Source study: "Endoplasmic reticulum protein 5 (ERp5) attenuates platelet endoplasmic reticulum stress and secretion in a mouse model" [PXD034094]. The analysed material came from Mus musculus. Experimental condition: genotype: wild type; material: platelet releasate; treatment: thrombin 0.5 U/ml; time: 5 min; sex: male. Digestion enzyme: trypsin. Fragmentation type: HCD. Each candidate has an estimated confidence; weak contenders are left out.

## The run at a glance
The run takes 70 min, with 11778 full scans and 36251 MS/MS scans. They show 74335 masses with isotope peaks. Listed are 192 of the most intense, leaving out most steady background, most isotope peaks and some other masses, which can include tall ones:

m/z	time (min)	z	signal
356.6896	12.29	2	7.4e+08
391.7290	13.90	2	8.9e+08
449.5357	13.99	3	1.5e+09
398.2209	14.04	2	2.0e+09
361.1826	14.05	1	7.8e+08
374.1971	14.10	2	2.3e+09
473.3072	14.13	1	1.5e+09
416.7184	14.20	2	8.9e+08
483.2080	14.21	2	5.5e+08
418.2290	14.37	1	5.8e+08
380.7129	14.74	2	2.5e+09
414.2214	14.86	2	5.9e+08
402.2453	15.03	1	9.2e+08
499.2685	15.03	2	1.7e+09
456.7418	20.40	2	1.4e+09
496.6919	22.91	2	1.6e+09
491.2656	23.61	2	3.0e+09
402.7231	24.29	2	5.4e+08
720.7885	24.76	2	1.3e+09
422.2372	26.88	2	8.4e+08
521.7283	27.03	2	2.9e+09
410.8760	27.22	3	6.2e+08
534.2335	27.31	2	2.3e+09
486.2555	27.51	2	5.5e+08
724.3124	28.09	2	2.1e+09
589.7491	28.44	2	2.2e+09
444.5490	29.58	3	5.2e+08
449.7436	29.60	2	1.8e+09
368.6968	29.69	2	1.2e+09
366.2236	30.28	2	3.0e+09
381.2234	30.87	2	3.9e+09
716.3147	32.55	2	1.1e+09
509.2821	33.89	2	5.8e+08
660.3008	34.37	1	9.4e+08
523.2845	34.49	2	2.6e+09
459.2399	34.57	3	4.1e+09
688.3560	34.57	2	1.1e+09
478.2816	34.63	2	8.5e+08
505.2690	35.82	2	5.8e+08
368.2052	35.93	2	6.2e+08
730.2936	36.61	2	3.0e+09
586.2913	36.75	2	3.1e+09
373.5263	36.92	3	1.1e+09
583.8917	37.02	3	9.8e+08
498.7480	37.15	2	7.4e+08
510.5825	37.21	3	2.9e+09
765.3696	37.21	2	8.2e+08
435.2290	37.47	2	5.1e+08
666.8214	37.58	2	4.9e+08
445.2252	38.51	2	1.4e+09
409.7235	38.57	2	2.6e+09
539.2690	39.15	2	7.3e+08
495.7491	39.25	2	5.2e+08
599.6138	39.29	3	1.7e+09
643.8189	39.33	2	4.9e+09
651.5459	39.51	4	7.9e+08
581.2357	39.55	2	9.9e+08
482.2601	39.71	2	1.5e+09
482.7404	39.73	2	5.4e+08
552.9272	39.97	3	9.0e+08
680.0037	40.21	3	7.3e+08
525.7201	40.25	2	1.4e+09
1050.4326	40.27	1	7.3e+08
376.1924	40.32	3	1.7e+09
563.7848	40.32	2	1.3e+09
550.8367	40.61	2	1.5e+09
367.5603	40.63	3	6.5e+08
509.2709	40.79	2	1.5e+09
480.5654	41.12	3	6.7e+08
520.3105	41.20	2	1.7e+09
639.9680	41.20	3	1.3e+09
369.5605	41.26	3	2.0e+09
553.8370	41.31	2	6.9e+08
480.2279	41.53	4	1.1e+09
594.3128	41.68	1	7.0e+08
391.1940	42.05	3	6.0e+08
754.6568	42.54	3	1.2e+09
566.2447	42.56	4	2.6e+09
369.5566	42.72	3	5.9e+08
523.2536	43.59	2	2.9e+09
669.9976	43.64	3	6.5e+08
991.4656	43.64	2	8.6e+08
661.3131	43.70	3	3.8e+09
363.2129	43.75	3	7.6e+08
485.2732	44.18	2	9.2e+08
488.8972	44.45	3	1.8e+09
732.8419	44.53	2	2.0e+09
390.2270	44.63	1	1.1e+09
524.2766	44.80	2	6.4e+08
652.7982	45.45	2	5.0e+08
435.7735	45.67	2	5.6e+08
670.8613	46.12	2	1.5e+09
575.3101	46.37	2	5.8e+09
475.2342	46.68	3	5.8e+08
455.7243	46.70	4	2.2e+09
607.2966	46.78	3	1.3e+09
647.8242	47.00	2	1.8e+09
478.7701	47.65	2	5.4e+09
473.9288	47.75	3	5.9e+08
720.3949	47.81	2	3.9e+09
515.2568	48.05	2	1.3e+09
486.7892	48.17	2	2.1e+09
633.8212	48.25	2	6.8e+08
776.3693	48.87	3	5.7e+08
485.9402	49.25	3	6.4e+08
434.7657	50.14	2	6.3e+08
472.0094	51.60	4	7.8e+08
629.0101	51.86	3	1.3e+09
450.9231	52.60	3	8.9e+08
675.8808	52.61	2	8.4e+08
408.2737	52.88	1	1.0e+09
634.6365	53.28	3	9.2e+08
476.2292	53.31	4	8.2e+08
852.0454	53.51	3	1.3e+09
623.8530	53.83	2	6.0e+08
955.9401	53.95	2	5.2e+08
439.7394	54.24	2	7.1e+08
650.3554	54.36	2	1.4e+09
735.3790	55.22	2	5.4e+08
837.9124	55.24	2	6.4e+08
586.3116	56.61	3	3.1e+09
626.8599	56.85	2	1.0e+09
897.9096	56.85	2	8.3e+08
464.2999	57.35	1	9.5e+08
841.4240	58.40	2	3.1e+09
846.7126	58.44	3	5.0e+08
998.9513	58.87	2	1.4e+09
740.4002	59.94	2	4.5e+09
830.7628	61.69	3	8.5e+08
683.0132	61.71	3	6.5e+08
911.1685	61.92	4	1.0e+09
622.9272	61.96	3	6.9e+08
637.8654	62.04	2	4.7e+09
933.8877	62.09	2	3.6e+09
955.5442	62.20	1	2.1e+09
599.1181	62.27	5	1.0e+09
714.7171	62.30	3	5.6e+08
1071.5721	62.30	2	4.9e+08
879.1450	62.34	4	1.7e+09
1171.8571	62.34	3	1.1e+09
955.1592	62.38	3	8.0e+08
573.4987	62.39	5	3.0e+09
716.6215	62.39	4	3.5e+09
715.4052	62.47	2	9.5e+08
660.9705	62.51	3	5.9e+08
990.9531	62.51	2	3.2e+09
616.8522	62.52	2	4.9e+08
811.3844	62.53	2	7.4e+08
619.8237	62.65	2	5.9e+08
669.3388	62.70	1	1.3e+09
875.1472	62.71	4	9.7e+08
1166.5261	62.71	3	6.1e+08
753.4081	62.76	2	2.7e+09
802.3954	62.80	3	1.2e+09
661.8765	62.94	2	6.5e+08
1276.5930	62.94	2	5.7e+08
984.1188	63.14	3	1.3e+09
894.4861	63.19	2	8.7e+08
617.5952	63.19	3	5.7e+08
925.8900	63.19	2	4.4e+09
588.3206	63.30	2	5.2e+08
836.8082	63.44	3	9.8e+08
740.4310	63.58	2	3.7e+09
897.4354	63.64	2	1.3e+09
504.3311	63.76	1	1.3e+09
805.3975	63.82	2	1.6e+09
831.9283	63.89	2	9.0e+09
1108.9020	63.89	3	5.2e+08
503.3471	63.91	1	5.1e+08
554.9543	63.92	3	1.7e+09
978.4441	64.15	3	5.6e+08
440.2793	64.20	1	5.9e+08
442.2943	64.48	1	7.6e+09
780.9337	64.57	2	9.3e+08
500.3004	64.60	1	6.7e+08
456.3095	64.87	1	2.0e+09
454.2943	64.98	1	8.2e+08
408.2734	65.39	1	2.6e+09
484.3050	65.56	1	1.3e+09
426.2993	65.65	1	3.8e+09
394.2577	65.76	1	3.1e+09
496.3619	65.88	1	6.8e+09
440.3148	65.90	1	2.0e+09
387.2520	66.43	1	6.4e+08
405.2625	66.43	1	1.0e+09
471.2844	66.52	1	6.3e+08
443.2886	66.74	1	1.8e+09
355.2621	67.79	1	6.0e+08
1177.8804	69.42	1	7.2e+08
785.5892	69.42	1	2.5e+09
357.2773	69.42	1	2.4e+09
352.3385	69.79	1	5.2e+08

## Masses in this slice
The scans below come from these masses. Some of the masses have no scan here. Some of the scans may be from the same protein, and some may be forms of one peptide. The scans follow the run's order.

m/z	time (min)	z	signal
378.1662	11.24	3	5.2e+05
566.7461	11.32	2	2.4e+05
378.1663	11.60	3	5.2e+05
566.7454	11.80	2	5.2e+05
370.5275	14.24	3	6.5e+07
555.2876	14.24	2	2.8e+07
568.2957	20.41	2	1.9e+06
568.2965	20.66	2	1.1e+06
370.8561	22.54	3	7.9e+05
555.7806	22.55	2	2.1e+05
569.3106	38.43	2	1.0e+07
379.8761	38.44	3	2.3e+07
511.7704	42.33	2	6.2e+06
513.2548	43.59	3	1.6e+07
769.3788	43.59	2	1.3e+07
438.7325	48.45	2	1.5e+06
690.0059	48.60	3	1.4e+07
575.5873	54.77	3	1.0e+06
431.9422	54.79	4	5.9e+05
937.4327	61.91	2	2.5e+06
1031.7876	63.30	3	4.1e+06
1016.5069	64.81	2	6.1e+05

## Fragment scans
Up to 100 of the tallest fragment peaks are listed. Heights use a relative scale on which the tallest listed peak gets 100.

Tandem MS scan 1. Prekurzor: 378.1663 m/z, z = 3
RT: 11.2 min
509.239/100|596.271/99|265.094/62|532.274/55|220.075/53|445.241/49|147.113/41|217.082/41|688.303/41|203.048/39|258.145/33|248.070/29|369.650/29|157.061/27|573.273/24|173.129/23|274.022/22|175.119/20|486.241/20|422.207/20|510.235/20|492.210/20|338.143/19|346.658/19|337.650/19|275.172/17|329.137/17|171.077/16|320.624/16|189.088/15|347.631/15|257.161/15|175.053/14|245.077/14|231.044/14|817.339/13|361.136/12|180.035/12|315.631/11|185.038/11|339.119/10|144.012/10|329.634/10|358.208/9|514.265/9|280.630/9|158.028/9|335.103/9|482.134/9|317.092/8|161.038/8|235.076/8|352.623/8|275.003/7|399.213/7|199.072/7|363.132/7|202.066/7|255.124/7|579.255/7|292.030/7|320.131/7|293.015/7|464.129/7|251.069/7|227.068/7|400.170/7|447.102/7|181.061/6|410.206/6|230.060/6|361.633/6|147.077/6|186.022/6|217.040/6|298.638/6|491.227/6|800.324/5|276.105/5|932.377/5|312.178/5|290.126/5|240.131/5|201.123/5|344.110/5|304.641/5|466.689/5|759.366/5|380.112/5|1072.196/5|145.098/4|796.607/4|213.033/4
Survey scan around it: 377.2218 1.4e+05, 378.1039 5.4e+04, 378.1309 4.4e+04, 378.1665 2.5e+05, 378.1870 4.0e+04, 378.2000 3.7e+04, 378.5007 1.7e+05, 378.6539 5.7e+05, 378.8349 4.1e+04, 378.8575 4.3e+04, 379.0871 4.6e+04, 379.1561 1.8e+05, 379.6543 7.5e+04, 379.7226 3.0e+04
Peak annotations:
y1+ 175.119
y2+ 312.178
y3+ 399.213
y4+ 486.241
y5+ 573.273
y6+ 688.303
y7+ 817.339
y8+ 932.377
y8++ 466.689
b2+ 201.123
y7-NH3+ 800.324
y7-H2O++ 400.170
a2+ 173.129
Assignment: VTDEDSSSHR
Estimated confidence: 90%
Next best: -
Source protein: Corticosteroid-binding globulin (Serpina6, Q06770)

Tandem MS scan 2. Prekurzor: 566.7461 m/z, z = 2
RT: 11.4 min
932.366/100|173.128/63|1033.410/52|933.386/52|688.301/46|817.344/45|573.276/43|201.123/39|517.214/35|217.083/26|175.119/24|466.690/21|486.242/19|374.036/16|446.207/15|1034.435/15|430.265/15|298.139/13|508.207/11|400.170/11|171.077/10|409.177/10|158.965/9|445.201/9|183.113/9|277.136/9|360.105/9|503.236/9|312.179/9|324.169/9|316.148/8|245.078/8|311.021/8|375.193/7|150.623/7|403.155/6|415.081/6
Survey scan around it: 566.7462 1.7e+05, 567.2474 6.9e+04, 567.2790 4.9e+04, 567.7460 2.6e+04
The same neutral mass as scan 1, in a different charge state and at about the same time. Shared peaks include that scan's y1+, y2+, y4+, y5+, y6+, y7+, y8+ and y8++.
Peak annotations:
y1+ 175.119
y2+ 312.179
y4+ 486.242
y5+ 573.276
y6+ 688.301
y7+ 817.344
y7++ 409.177
y8+ 932.366
y8++ 466.690
y9+ 1033.410
y9++ 517.214
b2+ 201.123
b3+ 316.148
b4+ 445.201
y7-H2O++ 400.170
y9-H2O++ 508.207
b2-H2O+ 183.113
b3-H2O+ 298.139
a2+ 173.128
internal-TD 217.083
internal-DE 245.078
internal-DED 360.105
Assignment: VTDEDSSSHR
Estimated confidence: 99%
Next best: -
Source protein: Corticosteroid-binding globulin (Serpina6, Q06770)

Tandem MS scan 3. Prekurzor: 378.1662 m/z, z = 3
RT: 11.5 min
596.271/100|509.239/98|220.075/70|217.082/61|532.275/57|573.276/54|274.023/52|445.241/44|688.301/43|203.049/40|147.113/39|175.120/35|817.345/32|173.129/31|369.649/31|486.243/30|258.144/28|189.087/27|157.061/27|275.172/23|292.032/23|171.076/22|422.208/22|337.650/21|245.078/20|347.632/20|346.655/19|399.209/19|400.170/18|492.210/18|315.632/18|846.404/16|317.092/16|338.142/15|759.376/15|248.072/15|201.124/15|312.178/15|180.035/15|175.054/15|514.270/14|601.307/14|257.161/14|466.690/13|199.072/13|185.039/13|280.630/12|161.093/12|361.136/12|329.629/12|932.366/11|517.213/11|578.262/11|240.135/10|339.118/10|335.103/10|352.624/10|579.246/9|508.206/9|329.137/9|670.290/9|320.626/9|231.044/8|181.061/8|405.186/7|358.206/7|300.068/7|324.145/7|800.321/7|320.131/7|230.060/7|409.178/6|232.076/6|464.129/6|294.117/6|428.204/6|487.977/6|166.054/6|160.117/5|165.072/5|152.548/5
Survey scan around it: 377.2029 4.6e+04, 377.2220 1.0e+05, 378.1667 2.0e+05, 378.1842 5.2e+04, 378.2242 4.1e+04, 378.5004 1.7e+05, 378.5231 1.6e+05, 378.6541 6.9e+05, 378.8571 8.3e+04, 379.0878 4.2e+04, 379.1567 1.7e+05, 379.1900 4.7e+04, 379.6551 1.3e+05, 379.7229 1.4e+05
The same precursor as scan 1 and at about the same time. Recurring here: that scan's y2+, y3+, y4+, y5+, y6+, y7+, y8+ and y8++.
Peak annotations:
y1+ 175.120
y2+ 312.178
y3+ 399.209
y4+ 486.243
y5+ 573.276
y6+ 688.301
y7+ 817.345
y7++ 409.178
y8+ 932.366
y8++ 466.690
y9++ 517.213
b2+ 201.124
y6-H2O+ 670.290
y7-NH3+ 800.321
y7-H2O++ 400.170
y9-H2O++ 508.206
a2+ 173.129
Assignment: VTDEDSSSHR
Estimated confidence: 99%
Next best: -
Source protein: Corticosteroid-binding globulin (Serpina6, Q06770)

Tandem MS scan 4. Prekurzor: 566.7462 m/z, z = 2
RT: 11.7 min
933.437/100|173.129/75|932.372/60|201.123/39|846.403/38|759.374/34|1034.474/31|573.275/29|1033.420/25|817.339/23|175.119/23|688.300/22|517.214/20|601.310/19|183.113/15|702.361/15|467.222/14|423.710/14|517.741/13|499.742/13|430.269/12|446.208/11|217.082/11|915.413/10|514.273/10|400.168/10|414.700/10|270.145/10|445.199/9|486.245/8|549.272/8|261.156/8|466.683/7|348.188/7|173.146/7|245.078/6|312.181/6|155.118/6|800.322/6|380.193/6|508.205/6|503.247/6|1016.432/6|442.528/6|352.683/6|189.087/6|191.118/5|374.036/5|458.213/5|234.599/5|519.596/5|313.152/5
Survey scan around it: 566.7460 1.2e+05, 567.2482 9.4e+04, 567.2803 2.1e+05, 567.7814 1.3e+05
Same precursor as scan 2 and at about the same time. Shared peaks include that scan's y4+, y5+, y6+, y7+, y8+, y8++, y9+ and y9++.
Peak annotations:
y1+ 175.119
y2+ 312.181
y4+ 486.245
y5+ 573.275
y6+ 688.300
y7+ 817.339
y8+ 932.372
y8++ 466.683
y9+ 1033.420
y9++ 517.214
b2+ 201.123
b4+ 445.199
y7-NH3+ 800.322
y7-H2O++ 400.168
y9-H2O++ 508.205
b2-H2O+ 183.113
a2+ 173.129
internal-TD-CO 189.087
internal-TD 217.082
internal-DE 245.078
Assignment: VTDEDSSSHR
Estimated confidence: 99%
Next best: -
Source protein: Corticosteroid-binding globulin (Serpina6, Q06770)

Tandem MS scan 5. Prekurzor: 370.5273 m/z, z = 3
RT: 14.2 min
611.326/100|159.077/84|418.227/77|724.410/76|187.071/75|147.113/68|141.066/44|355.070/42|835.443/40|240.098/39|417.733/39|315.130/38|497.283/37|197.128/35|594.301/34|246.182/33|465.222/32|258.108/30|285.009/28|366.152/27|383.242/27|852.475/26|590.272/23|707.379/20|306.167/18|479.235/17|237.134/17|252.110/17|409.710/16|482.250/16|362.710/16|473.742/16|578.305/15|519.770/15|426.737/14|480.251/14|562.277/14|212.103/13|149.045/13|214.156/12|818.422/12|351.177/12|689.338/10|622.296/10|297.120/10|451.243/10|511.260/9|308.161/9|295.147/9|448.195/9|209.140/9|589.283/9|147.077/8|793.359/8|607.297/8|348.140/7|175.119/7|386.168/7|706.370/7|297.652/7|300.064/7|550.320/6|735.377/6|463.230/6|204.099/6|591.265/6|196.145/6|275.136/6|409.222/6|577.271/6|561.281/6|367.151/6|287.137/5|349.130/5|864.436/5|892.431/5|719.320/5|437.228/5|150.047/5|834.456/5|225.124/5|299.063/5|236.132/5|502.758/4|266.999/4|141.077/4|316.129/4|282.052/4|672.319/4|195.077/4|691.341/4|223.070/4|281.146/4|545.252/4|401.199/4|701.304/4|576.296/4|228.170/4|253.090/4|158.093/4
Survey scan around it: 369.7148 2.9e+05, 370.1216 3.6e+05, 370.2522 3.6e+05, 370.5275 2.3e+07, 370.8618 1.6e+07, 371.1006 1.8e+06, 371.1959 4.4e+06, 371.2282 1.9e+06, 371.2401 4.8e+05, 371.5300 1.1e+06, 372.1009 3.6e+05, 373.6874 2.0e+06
Peak annotations:
y1+ 147.113
y2+ 246.182
y3+ 383.242
y4+ 497.283
y5+ 611.326
y5++ 306.167
y6+ 724.410
y6++ 362.710
y7+ 852.475
y7++ 426.737
y9++ 519.770
b3+ 258.108
b4+ 386.168
y2-H2O+ 228.170
y5-NH3+ 594.301
y5-NH3++ 297.652
y6-NH3+ 707.379
y7-NH3+ 835.443
y7-NH3++ 418.227
y8-H2O++ 482.250
y9-NH3++ 511.260
b3-H2O+ 240.098
internal-GE-CO 159.077
internal-GE 187.071
internal-HV-CO 209.140
internal-HV 237.134
internal-NH 252.110
internal-GEQ-H2O 297.120
internal-GEQ 315.130
internal-NHV 351.177
internal-NNH 366.152
internal-NNHV 465.222
internal-INNH 479.235
Assignment: AGEQINNHVK
Estimated confidence: 99%
Next best: -
Source protein: Corticosteroid-binding globulin (Serpina6, Q06770)

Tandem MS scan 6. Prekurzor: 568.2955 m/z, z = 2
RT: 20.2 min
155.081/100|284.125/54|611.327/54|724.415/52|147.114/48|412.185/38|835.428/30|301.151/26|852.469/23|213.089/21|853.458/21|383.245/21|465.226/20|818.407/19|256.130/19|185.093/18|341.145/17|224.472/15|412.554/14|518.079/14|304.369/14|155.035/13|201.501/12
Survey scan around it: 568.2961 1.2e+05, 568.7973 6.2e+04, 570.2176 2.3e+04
Compared with scan 5, this peptide measures about 26.02 Da heavier. Shared peaks include that scan's y1+, y3+, y5+, y6+ and y7+. Shifted by that mass: that scan's b3+ to 284.125, b4+ to 412.185.
Peak annotations:
y1+ 147.114
y3+ 383.245
y5+ 611.327
y6+ 724.415
y7+ 852.469
b2+ 155.081
b3+ 284.125
b4+ 412.185
a3+ 256.130
Assignment: (+26.02)-AGEQINNHVK
Estimated confidence: 90%
Next best: -
Source protein: Corticosteroid-binding globulin (Serpina6, Q06770)

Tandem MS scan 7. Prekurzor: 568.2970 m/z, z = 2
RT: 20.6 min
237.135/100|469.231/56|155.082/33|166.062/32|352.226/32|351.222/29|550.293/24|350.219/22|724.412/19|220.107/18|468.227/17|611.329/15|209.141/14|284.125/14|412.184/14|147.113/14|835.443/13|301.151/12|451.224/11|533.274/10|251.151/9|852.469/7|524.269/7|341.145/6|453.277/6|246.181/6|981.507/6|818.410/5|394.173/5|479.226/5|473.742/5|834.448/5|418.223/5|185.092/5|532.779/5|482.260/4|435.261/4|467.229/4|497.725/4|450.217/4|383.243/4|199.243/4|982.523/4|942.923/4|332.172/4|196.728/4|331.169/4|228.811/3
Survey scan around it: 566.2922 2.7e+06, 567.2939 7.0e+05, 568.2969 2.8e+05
The same precursor as scan 6 and at about the same time. Shared peaks include that scan's b2+, b3+, b4+, y1+, y3+, y5+, y6+ and y7+.
Peak annotations:
y1+ 147.113
y2+ 246.181
y3+ 383.243
y5+ 611.329
y6+ 724.412
y7+ 852.469
y8+ 981.507
b2+ 155.082
b3+ 284.125
b4+ 412.184
y7-NH3+ 835.443
y7-NH3++ 418.223
y8-H2O++ 482.260
b4-H2O+ 394.173
Assignment: (+26.02)-AGEQINNHVK
Estimated confidence: 75%
Next best: anything else, probability 25%
Source protein: Corticosteroid-binding globulin (Serpina6, Q06770), if the peptide is right

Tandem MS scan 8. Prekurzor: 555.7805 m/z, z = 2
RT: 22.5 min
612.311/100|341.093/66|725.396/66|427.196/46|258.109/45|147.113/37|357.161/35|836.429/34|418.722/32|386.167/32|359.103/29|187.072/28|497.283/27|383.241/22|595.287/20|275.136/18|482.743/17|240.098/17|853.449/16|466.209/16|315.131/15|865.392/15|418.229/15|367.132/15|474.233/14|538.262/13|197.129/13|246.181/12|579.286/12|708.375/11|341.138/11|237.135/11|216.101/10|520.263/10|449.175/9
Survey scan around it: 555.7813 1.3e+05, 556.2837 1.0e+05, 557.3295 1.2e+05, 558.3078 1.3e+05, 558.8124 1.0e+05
Compared with scan 5, this peptide measures about 0.99 Da heavier. Shared peaks include scan 5's b3+, b4+, y1+, y2+, y3+ and y4+. Shifted by that mass, divided by the ion's charge: that scan's y5+ to 612.311, y6+ to 725.396, y7+ to 853.449, y9++ to 520.263.
Peak annotations:
y1+ 147.113
y2+ 246.181
y3+ 383.241
y4+ 497.283
y5+ 612.311
y6+ 725.396
y7+ 853.449
y9++ 520.263
b3+ 258.109
b4+ 386.167
b8+ 865.392
y5-NH3+ 595.287
y6-NH3+ 708.375
y7-NH3+ 836.429
y7-NH3++ 418.722
y8-H2O++ 482.743
b3-H2O+ 240.098
internal-GE 187.072
internal-HV 237.135
internal-GEQ 315.131
Assignment: AGEQIN(+0.98)NHVK
Estimated confidence: 90%
Next best: AGEQINN(+0.98)HVK, probability 5%
Too few site-determining ions to place the modification firmly.
Source protein: Corticosteroid-binding globulin (Serpina6, Q06770)

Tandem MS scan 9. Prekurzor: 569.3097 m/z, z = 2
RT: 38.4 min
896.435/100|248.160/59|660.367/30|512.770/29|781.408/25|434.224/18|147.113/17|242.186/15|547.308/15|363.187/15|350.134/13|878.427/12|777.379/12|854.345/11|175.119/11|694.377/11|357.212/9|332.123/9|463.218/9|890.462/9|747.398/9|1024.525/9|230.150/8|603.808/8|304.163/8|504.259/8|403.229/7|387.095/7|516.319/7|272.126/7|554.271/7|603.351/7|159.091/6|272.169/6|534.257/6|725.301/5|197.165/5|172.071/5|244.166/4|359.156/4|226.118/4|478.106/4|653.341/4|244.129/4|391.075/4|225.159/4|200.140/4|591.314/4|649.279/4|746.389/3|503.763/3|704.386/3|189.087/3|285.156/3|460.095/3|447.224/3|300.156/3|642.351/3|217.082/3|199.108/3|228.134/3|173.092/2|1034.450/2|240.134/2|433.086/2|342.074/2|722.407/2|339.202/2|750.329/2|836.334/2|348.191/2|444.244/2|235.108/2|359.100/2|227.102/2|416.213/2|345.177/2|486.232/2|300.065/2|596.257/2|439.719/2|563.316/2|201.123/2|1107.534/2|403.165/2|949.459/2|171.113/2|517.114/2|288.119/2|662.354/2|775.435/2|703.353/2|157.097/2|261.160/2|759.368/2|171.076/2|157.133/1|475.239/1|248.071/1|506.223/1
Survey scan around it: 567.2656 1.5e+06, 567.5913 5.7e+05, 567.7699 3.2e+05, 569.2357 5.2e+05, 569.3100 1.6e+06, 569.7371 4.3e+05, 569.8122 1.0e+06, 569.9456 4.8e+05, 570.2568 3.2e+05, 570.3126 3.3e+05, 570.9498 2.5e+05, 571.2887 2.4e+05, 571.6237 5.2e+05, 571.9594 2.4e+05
Peak annotations:
y1+ 147.113
y2+ 248.160
y3+ 363.187
y4+ 434.224
y5+ 547.308
y6+ 694.377
y7+ 781.408
y8+ 896.435
y9+ 1024.525
y9++ 512.770
b2+ 242.186
b3+ 357.212
b4+ 444.244
b5+ 591.314
b7+ 775.435
b8+ 890.462
y2-H2O+ 230.150
y3-H2O+ 345.177
y4-H2O+ 416.213
y8-H2O+ 878.427
y8-H2O++ 439.719
y9-H2O++ 503.763
y9-NH3++ 504.259
b2-NH3+ 225.159
b3-H2O+ 339.202
a5+ 563.316
internal-DT-CO 189.087
internal-DT 217.082
internal-SF 235.108
internal-KD 244.129
internal-FL 261.160
internal-ADT 288.119
internal-LAD 300.156
internal-DSF-H2O 332.123
internal-SFL 348.191
internal-DSF 350.134
internal-FLAD 447.224
internal-DSFL 463.218
Assignment: LKDSFLADTK
Estimated confidence: 99%
Next best: -
Source protein: Corticosteroid-binding globulin (Serpina6, Q06770)

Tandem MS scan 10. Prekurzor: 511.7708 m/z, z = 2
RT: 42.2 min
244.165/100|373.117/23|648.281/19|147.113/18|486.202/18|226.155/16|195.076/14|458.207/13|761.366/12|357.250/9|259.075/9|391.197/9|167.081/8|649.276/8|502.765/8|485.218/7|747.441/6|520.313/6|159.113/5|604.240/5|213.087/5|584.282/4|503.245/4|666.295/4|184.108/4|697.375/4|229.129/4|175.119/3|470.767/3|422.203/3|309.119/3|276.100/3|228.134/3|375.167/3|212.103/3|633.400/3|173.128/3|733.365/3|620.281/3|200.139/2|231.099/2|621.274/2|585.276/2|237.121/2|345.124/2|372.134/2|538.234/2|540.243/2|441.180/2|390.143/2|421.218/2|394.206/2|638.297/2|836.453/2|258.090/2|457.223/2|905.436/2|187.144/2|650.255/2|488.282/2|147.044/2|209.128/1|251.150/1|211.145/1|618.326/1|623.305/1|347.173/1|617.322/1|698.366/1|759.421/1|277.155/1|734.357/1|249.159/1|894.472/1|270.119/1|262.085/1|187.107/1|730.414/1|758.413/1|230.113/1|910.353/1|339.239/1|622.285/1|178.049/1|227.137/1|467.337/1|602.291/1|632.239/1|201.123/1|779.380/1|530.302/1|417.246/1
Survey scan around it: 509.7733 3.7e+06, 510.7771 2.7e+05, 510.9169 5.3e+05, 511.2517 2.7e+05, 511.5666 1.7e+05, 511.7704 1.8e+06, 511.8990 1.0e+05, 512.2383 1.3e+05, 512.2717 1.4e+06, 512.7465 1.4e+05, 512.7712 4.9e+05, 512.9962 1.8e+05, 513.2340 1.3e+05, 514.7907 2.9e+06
Peak annotations:
y1+ 147.113
y2+ 244.165
y3+ 357.250
y4+ 520.313
y5+ 633.400
y6+ 747.441
y7+ 894.472
b2+ 276.100
b3+ 390.143
b5+ 666.295
b6+ 779.380
y2-H2O+ 226.155
y2-NH3+ 227.137
y3-H2O+ 339.239
y6-NH3+ 730.414
b2-CH4SO+ 212.103
b2-H2O+ 258.090
b2-NH3+ 259.075
b3-H2O+ 372.134
b3-NH3+ 373.117
b4-H2O+ 485.218
b4-NH3+ 486.202
b5-CH4SO+ 602.291
b5-H2O+ 648.281
b5-NH3+ 649.276
b6-H2O+ 761.366
a5+ 638.297
p-H2O++ 502.765
internal-IP 211.145
internal-LY-CO 249.159
internal-M(+15.99)N 262.085
internal-LY 277.155
internal-M(+15.99)NL 375.167
internal-NLY 391.197
internal-M(+15.99)NLY 538.234
Assignment: QM(+15.99)NLYIPK
Estimated confidence: 99%
Next best: -
Source protein: Corticosteroid-binding globulin (Serpina6, Q06770)
Likely interfering peptide: IGGHGAEYGAEALER, 3+, precursor 510.58. Ions: y1+ 175.119, b3+ 228.134, y3+ 417.246, y4+ 488.282, y5+ 617.322

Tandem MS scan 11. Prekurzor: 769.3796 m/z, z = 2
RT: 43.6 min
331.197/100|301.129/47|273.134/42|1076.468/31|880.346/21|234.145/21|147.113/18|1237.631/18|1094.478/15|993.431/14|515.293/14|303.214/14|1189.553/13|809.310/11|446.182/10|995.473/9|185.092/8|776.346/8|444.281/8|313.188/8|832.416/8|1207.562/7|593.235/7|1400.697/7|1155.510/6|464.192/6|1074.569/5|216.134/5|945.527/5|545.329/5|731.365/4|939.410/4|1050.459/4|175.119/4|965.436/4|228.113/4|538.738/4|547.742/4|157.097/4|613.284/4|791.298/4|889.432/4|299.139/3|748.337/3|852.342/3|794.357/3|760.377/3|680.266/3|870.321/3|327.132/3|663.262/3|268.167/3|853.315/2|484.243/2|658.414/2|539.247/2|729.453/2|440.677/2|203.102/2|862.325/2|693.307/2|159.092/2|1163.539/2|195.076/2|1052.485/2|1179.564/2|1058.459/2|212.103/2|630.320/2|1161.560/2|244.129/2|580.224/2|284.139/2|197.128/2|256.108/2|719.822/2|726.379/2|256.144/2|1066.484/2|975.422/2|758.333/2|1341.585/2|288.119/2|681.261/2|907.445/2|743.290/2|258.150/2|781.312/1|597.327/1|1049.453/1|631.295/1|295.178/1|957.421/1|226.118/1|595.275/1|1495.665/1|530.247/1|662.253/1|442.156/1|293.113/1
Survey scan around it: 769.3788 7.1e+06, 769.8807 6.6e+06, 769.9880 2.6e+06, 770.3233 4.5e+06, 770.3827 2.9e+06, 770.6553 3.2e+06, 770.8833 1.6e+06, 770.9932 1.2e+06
Peak annotations:
y1+ 147.113
y2+ 234.145
y3+ 331.197
y4+ 444.281
y5+ 545.329
y6+ 658.414
y7+ 729.453
y9+ 945.527
y10+ 1074.569
y11+ 1237.631
y12+ 1400.697
b2+ 301.129
b3+ 464.192
b4+ 593.235
b5+ 680.266
b6+ 809.310
b7+ 880.346
b7++ 440.677
b8+ 993.431
b9+ 1094.478
b9++ 547.742
b10+ 1207.562
y2-H2O+ 216.134
y3-H2O+ 313.188
b3-H2O+ 446.182
b5-H2O+ 662.253
b6-H2O+ 791.298
b8-H2O+ 975.422
b9-H2O+ 1076.468
b9-H2O++ 538.738
b10-H2O+ 1189.553
b10-H2O++ 595.275
a2+ 273.134
a6+ 781.312
a8+ 965.436
a9+ 1066.484
a10+ 1179.564
p-H2O++ 760.377
internal-PS-CO 157.097
internal-PS 185.092
internal-SEA 288.119
internal-YE 293.113
Assignment: HYYESEALTIPSK
Estimated confidence: 99%
Next best: -
Source protein: Corticosteroid-binding globulin (Serpina6, Q06770)
Likely interfering peptide: NPDNDEQGPWC(+57.02)YTTDPDKR, 3+, precursor 769.99. Ions: y1+ 175.119, b2+ 212.103, y2+ 303.214, b3+ 327.132, y4+ 515.293, y5+ 630.320, y6+ 731.365, y7+ 832.416, b8+ 870.321, y8+ 995.473, y9+ 1155.510, y10+ 1341.585, y12+ 1495.665

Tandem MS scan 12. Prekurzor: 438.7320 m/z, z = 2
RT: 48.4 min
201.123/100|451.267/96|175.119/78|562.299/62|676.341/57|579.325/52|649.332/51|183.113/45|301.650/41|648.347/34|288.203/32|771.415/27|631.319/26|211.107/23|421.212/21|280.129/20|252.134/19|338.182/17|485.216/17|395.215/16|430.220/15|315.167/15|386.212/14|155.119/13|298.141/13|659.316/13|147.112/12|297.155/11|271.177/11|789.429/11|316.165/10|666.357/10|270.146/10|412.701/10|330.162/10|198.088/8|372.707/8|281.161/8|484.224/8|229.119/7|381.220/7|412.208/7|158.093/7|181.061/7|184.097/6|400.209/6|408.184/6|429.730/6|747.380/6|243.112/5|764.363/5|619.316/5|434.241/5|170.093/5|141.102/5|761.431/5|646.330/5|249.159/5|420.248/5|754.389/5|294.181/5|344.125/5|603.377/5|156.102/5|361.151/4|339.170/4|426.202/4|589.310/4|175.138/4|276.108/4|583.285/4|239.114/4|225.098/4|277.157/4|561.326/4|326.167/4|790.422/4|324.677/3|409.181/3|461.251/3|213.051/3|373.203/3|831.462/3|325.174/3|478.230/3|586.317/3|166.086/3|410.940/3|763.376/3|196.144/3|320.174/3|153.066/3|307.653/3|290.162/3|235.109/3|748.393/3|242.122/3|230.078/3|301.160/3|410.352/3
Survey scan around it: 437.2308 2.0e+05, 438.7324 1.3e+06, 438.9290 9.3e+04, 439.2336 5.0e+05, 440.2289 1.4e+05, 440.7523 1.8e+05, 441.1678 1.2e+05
Peak annotations:
y1+ 175.119
y2+ 288.203
y3+ 451.267
y4+ 579.325
y5+ 648.347
y5++ 324.677
y6+ 761.431
y6++ 381.220
b2+ 229.119
b3+ 298.141
b4+ 426.202
y1-NH3+ 158.093
y2-NH3+ 271.177
y3-NH3+ 434.241
y4-NH3+ 562.299
y5-NH3+ 631.319
y5-NH3++ 316.165
y6-NH3++ 372.707
b2-H2O+ 211.107
b3-H2O+ 280.129
b4-H2O+ 408.184
a2+ 201.123
a3+ 270.146
p-H2O++ 429.730
p-NH3++ 430.220
internal-LS(-18.01)-CO 155.119
internal-S(-18.01)Q-CO 170.093
internal-LS(-18.01) 183.113
internal-S(-18.01)Q 198.088
internal-YI-CO 249.159
internal-YI 277.157
internal-S(-18.01)QY 361.151
Assignment: DLS(-18.01)QYIR
Estimated confidence: 85%
Next best: D(-18.01)LSQYIR, probability 5%
Too few site-determining ions to place the modification firmly.
Source protein: Lysozyme C-2 (Lyz2, P08905) (or a close relative)

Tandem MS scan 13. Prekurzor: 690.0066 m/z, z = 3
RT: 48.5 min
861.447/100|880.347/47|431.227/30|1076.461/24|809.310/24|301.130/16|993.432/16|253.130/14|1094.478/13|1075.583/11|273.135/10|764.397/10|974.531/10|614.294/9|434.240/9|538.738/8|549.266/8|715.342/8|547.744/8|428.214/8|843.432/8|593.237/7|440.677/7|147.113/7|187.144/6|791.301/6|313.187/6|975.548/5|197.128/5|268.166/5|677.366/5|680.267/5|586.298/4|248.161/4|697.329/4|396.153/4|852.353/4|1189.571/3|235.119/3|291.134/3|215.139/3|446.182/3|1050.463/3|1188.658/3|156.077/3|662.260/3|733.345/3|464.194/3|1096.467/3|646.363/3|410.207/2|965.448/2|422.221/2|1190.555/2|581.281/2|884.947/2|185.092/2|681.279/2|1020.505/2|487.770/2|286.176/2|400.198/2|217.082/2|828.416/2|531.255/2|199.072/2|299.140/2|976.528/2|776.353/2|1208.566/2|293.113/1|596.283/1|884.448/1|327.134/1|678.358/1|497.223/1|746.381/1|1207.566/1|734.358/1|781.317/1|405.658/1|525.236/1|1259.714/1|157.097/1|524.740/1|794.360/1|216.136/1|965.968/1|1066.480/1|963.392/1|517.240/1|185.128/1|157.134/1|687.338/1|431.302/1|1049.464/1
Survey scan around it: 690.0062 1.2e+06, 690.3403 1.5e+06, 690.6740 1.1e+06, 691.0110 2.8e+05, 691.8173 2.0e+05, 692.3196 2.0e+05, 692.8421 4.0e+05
Against scan 11, this peptide measures about 530.25 Da heavier. The peaks in common include scan 11's b6+, b7+, b7++, b8+, b9+, b9++, b10+ and y1+. Shifted by that mass: scan 11's y2+ to 764.397 (y6+ here), y3+ to 861.447 (y7+ here), y4+ to 974.531 (y8+ here), y5+ to 1075.583 (y9+ here), y6+ to 1188.658 (y10+ here).
Peak annotations:
y1+ 147.113
y2+ 248.161
y3+ 434.240
y4+ 549.266
y5+ 677.366
y6+ 764.397
y7+ 861.447
y7++ 431.227
y8+ 974.531
y8++ 487.770
y9+ 1075.583
y10+ 1188.658
y15++ 884.448
y16++ 965.968
b2+ 301.130
b3+ 464.194
b4+ 593.237
b5+ 680.267
b6+ 809.310
b7+ 880.347
b7++ 440.677
b8+ 993.432
b8++ 497.223
b9+ 1094.478
b9++ 547.744
b10+ 1207.566
y4-H2O+ 531.255
y6-H2O+ 746.381
y7-H2O+ 843.432
y7-H2O++ 422.221
b3-H2O+ 446.182
b5-H2O+ 662.260
b6-H2O+ 791.301
b6-H2O++ 396.153
b9-H2O+ 1076.461
b9-H2O++ 538.738
a2+ 273.135
a6+ 781.317
a7+ 852.353
a9+ 1066.480
internal-PS-CO 157.097
internal-AL-CO 157.134
internal-PS 185.092
internal-AL 185.128
internal-LT-CO 187.144
internal-LT-H2O 197.128
internal-ES-H2O 199.072
internal-LT 215.139
internal-SK 216.136
internal-ES 217.082
internal-ALT-H2O 268.166
internal-ALT 286.176
internal-YE 293.113
internal-YY-CO 299.140
internal-PSK 313.187
internal-YY 327.134
internal-PSKD 428.214
internal-SKDW 517.240
internal-PSKDW 614.294
internal-PSKDWT 715.342
y15++ 13C 884.947
b10+ 13C 1208.566
Assignment: HYYESEALTIPSKDWTK
Estimated confidence: 99%
Next best: -
Source protein: Corticosteroid-binding globulin (Serpina6, Q06770)

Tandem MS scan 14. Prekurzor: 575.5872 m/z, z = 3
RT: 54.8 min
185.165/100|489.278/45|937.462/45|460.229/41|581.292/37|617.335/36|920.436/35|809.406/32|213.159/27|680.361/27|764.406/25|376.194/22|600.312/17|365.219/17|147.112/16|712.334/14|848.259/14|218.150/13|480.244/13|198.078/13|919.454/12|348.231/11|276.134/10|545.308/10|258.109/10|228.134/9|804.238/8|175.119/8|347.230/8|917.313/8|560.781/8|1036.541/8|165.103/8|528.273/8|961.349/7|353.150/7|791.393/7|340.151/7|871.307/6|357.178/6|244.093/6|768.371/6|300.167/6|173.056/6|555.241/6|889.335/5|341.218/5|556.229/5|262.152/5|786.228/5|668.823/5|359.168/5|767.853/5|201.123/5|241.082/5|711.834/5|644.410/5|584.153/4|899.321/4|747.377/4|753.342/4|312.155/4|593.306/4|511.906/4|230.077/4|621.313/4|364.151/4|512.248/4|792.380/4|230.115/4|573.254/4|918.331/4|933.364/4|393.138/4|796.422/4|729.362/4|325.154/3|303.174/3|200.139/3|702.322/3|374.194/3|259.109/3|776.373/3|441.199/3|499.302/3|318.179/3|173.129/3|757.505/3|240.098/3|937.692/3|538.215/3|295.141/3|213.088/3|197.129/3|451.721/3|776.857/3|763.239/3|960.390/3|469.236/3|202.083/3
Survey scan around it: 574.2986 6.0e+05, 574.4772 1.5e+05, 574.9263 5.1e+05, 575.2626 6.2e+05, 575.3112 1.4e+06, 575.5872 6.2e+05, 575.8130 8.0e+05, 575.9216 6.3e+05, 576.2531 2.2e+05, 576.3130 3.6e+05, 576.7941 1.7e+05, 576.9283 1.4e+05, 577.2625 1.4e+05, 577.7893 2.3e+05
Peak annotations:
y1+ 175.119
y2+ 262.152
y3+ 376.194
y4+ 489.278
y5+ 617.335
y6+ 764.406
y13++ 776.857
b2+ 173.056
b8+ 848.259
b9+ 961.349
y3-NH3+ 359.168
y5-NH3+ 600.312
y5-H2O++ 300.167
y6-NH3+ 747.377
y6-NH3++ 374.194
y13-H2O++ 767.853
internal-GIF 318.179
Assignment: GDQSTDYGIFQINSR, carrying an aluminium ion in place of three protons (+23.958 Da) at an undetermined site
Estimated confidence: 90%
Next best: -
Source protein: Lysozyme C-2 (Lyz2, P08905)

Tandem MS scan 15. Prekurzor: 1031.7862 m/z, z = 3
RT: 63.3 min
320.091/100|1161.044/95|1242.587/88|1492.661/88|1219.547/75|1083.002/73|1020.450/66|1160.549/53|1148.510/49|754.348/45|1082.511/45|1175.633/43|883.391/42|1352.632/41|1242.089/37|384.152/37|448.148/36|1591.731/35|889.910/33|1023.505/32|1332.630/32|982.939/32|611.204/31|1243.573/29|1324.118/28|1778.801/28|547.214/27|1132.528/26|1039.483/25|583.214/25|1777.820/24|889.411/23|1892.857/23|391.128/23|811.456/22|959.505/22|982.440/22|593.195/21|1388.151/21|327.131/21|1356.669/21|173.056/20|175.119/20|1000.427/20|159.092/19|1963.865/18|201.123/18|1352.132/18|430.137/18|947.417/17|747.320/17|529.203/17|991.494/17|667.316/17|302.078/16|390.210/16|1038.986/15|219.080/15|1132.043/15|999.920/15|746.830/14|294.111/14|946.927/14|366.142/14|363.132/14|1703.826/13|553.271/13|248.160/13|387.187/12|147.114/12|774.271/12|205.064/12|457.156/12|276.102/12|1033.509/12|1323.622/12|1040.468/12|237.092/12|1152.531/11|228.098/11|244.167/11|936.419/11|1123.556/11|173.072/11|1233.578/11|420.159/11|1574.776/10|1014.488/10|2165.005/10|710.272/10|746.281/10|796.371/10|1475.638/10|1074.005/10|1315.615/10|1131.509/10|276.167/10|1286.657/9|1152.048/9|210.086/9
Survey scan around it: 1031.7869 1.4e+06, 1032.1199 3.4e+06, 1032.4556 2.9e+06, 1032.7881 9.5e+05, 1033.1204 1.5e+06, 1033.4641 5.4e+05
Peak annotations:
y1+ 175.119
y2+ 276.167
y3+ 390.210
y4+ 553.271
y5+ 667.316
y6+ 754.348
y7+ 883.391
y8+ 1020.450
y9+ 1148.510
y10+ 1219.547
y11+ 1332.630
y12+ 1492.661
y12++ 746.830
y13+ 1591.731
y13++ 796.371
y14+ 1777.820
y14++ 889.411
y15+ 1892.857
y15++ 946.927
y16+ 1963.865
y16++ 982.440
y17++ 1038.986
y18++ 1082.511
y19++ 1132.043
y20++ 1160.549
y21++ 1242.089
y22++ 1323.622
y23++ 1352.132
b2+ 173.056
b3+ 320.091
b4+ 391.128
b5+ 448.148
b6+ 611.204
b7+ 774.271
y11-NH3+ 1315.615
y12-NH3+ 1475.638
y18-NH3++ 1074.005
y20-NH3++ 1152.048
y21-NH3++ 1233.578
b3-H2O+ 302.078
b4-CH4SO+ 327.131
b5-CH4SO+ 384.152
b5-H2O+ 430.137
b6-CH4SO+ 547.214
b6-H2O+ 593.195
a4+ 363.132
a7+ 746.281
internal-SL 201.123
internal-GM(+15.99) 205.064
internal-M(+15.99)A 219.080
internal-GM(+15.99)A 276.102
internal-SLAD 387.187
immonium W 159.092
y14++ 13C 889.910
y16++ 13C 982.939
y17++ 13C 1039.483
y20++ 13C 1161.044
y21++ 13C 1242.587
y22++ 13C 1324.118
y23++ 13C 1352.632
Assignment: N(+0.98)GM(+15.99)AGYYGVSLADWVC(+57.02)LAQHESNYNTR
Estimated confidence: 98%
Next best: -
Source protein: Lysozyme C-2 (Lyz2, P08905)

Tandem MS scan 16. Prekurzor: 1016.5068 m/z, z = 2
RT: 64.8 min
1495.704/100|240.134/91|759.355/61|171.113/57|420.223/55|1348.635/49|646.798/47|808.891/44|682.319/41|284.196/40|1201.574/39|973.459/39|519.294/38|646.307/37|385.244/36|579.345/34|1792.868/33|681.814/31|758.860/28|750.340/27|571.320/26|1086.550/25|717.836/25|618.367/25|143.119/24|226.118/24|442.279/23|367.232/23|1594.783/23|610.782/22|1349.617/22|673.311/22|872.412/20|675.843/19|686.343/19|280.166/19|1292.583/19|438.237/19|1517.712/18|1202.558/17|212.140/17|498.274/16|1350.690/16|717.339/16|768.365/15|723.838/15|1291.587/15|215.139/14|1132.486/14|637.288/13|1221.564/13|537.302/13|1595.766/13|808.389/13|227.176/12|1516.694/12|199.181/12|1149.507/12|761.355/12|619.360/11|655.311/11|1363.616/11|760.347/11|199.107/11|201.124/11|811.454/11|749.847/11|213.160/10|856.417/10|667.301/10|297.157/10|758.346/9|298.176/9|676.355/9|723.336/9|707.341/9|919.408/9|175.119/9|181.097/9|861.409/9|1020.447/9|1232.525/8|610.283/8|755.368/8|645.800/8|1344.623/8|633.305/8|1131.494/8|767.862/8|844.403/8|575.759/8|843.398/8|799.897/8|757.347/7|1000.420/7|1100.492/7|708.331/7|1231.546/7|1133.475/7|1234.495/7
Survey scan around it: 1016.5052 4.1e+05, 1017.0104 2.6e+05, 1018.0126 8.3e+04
Peak annotations:
y1+ 175.119
y4+ 442.279
y5+ 571.320
y6+ 686.343
y8+ 872.412
y9+ 973.459
y10+ 1086.550
y11+ 1201.574
y12+ 1348.635
y13+ 1495.704
y14+ 1594.783
y16+ 1792.868
b2+ 240.134
b4+ 438.237
b5+ 537.302
b4-H2O+ 420.223
b5-H2O+ 519.294
a2+ 212.140
internal-PTV-H2O 280.166
internal-PTV 298.176
internal-PTVFFD 707.341
Assignment: (+26.02)-VNPTVFFDITADDEPLGR
Estimated confidence: 90%
Next best: -
Source protein: Peptidyl-prolyl cis-trans isomerase A (Ppia, P17742)

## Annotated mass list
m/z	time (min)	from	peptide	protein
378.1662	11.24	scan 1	VTDEDSSSHR	Serpina6
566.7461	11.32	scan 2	VTDEDSSSHR	Serpina6
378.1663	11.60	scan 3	VTDEDSSSHR	Serpina6
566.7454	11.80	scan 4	VTDEDSSSHR	Serpina6
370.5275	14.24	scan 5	AGEQINNHVK	Serpina6
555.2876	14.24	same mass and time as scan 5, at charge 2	AGEQINNHVK	Serpina6
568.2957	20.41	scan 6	(+26.02)-AGEQINNHVK	Serpina6
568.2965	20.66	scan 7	(+26.02)-AGEQINNHVK (uncertain)	Serpina6, if the peptide is right
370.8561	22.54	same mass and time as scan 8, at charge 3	AGEQIN(+0.98)NHVK (site uncertain)	Serpina6
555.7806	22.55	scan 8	AGEQIN(+0.98)NHVK (site uncertain)	Serpina6
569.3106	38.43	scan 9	LKDSFLADTK	Serpina6
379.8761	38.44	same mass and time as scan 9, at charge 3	LKDSFLADTK	Serpina6
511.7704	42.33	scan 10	QM(+15.99)NLYIPK	Serpina6
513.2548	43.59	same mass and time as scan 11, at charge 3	HYYESEALTIPSK	Serpina6
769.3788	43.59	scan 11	HYYESEALTIPSK	Serpina6
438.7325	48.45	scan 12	DLS(-18.01)QYIR (site uncertain)	Lyz2 (or a close relative)
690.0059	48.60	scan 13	HYYESEALTIPSKDWTK	Serpina6
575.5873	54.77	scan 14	GDQSTDYGIFQINSR with an aluminium ion in place of three protons (+23.958 Da); the site is not settled	Lyz2
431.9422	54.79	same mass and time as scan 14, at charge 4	GDQSTDYGIFQINSR, carrying an aluminium ion in place of three protons (+23.958 Da) at an undetermined site	Lyz2
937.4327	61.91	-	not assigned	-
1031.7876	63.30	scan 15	N(+0.98)GM(+15.99)AGYYGVSLADWVC(+57.02)LAQHESNYNTR	Lyz2
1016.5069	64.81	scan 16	(+26.02)-VNPTVFFDITADDEPLGR	Ppia

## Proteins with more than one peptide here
- Scans 1, 2, 3, 4, 5, 6, 8, 9, 10, 11 and 13: 6 peptides of Corticosteroid-binding globulin (Serpina6, Q06770). These scans cover residues 23-32, 132-168 and 289-296 of its 397 residues. Scan 7 may belong here too.
- Scans 12, 14 and 15: 3 peptides of Lysozyme C-2 (Lyz2, P08905). These scans cover residues 33-59, 66-80 and 138-144 of its 148 residues. 1 of the peptides could also come from a close relative.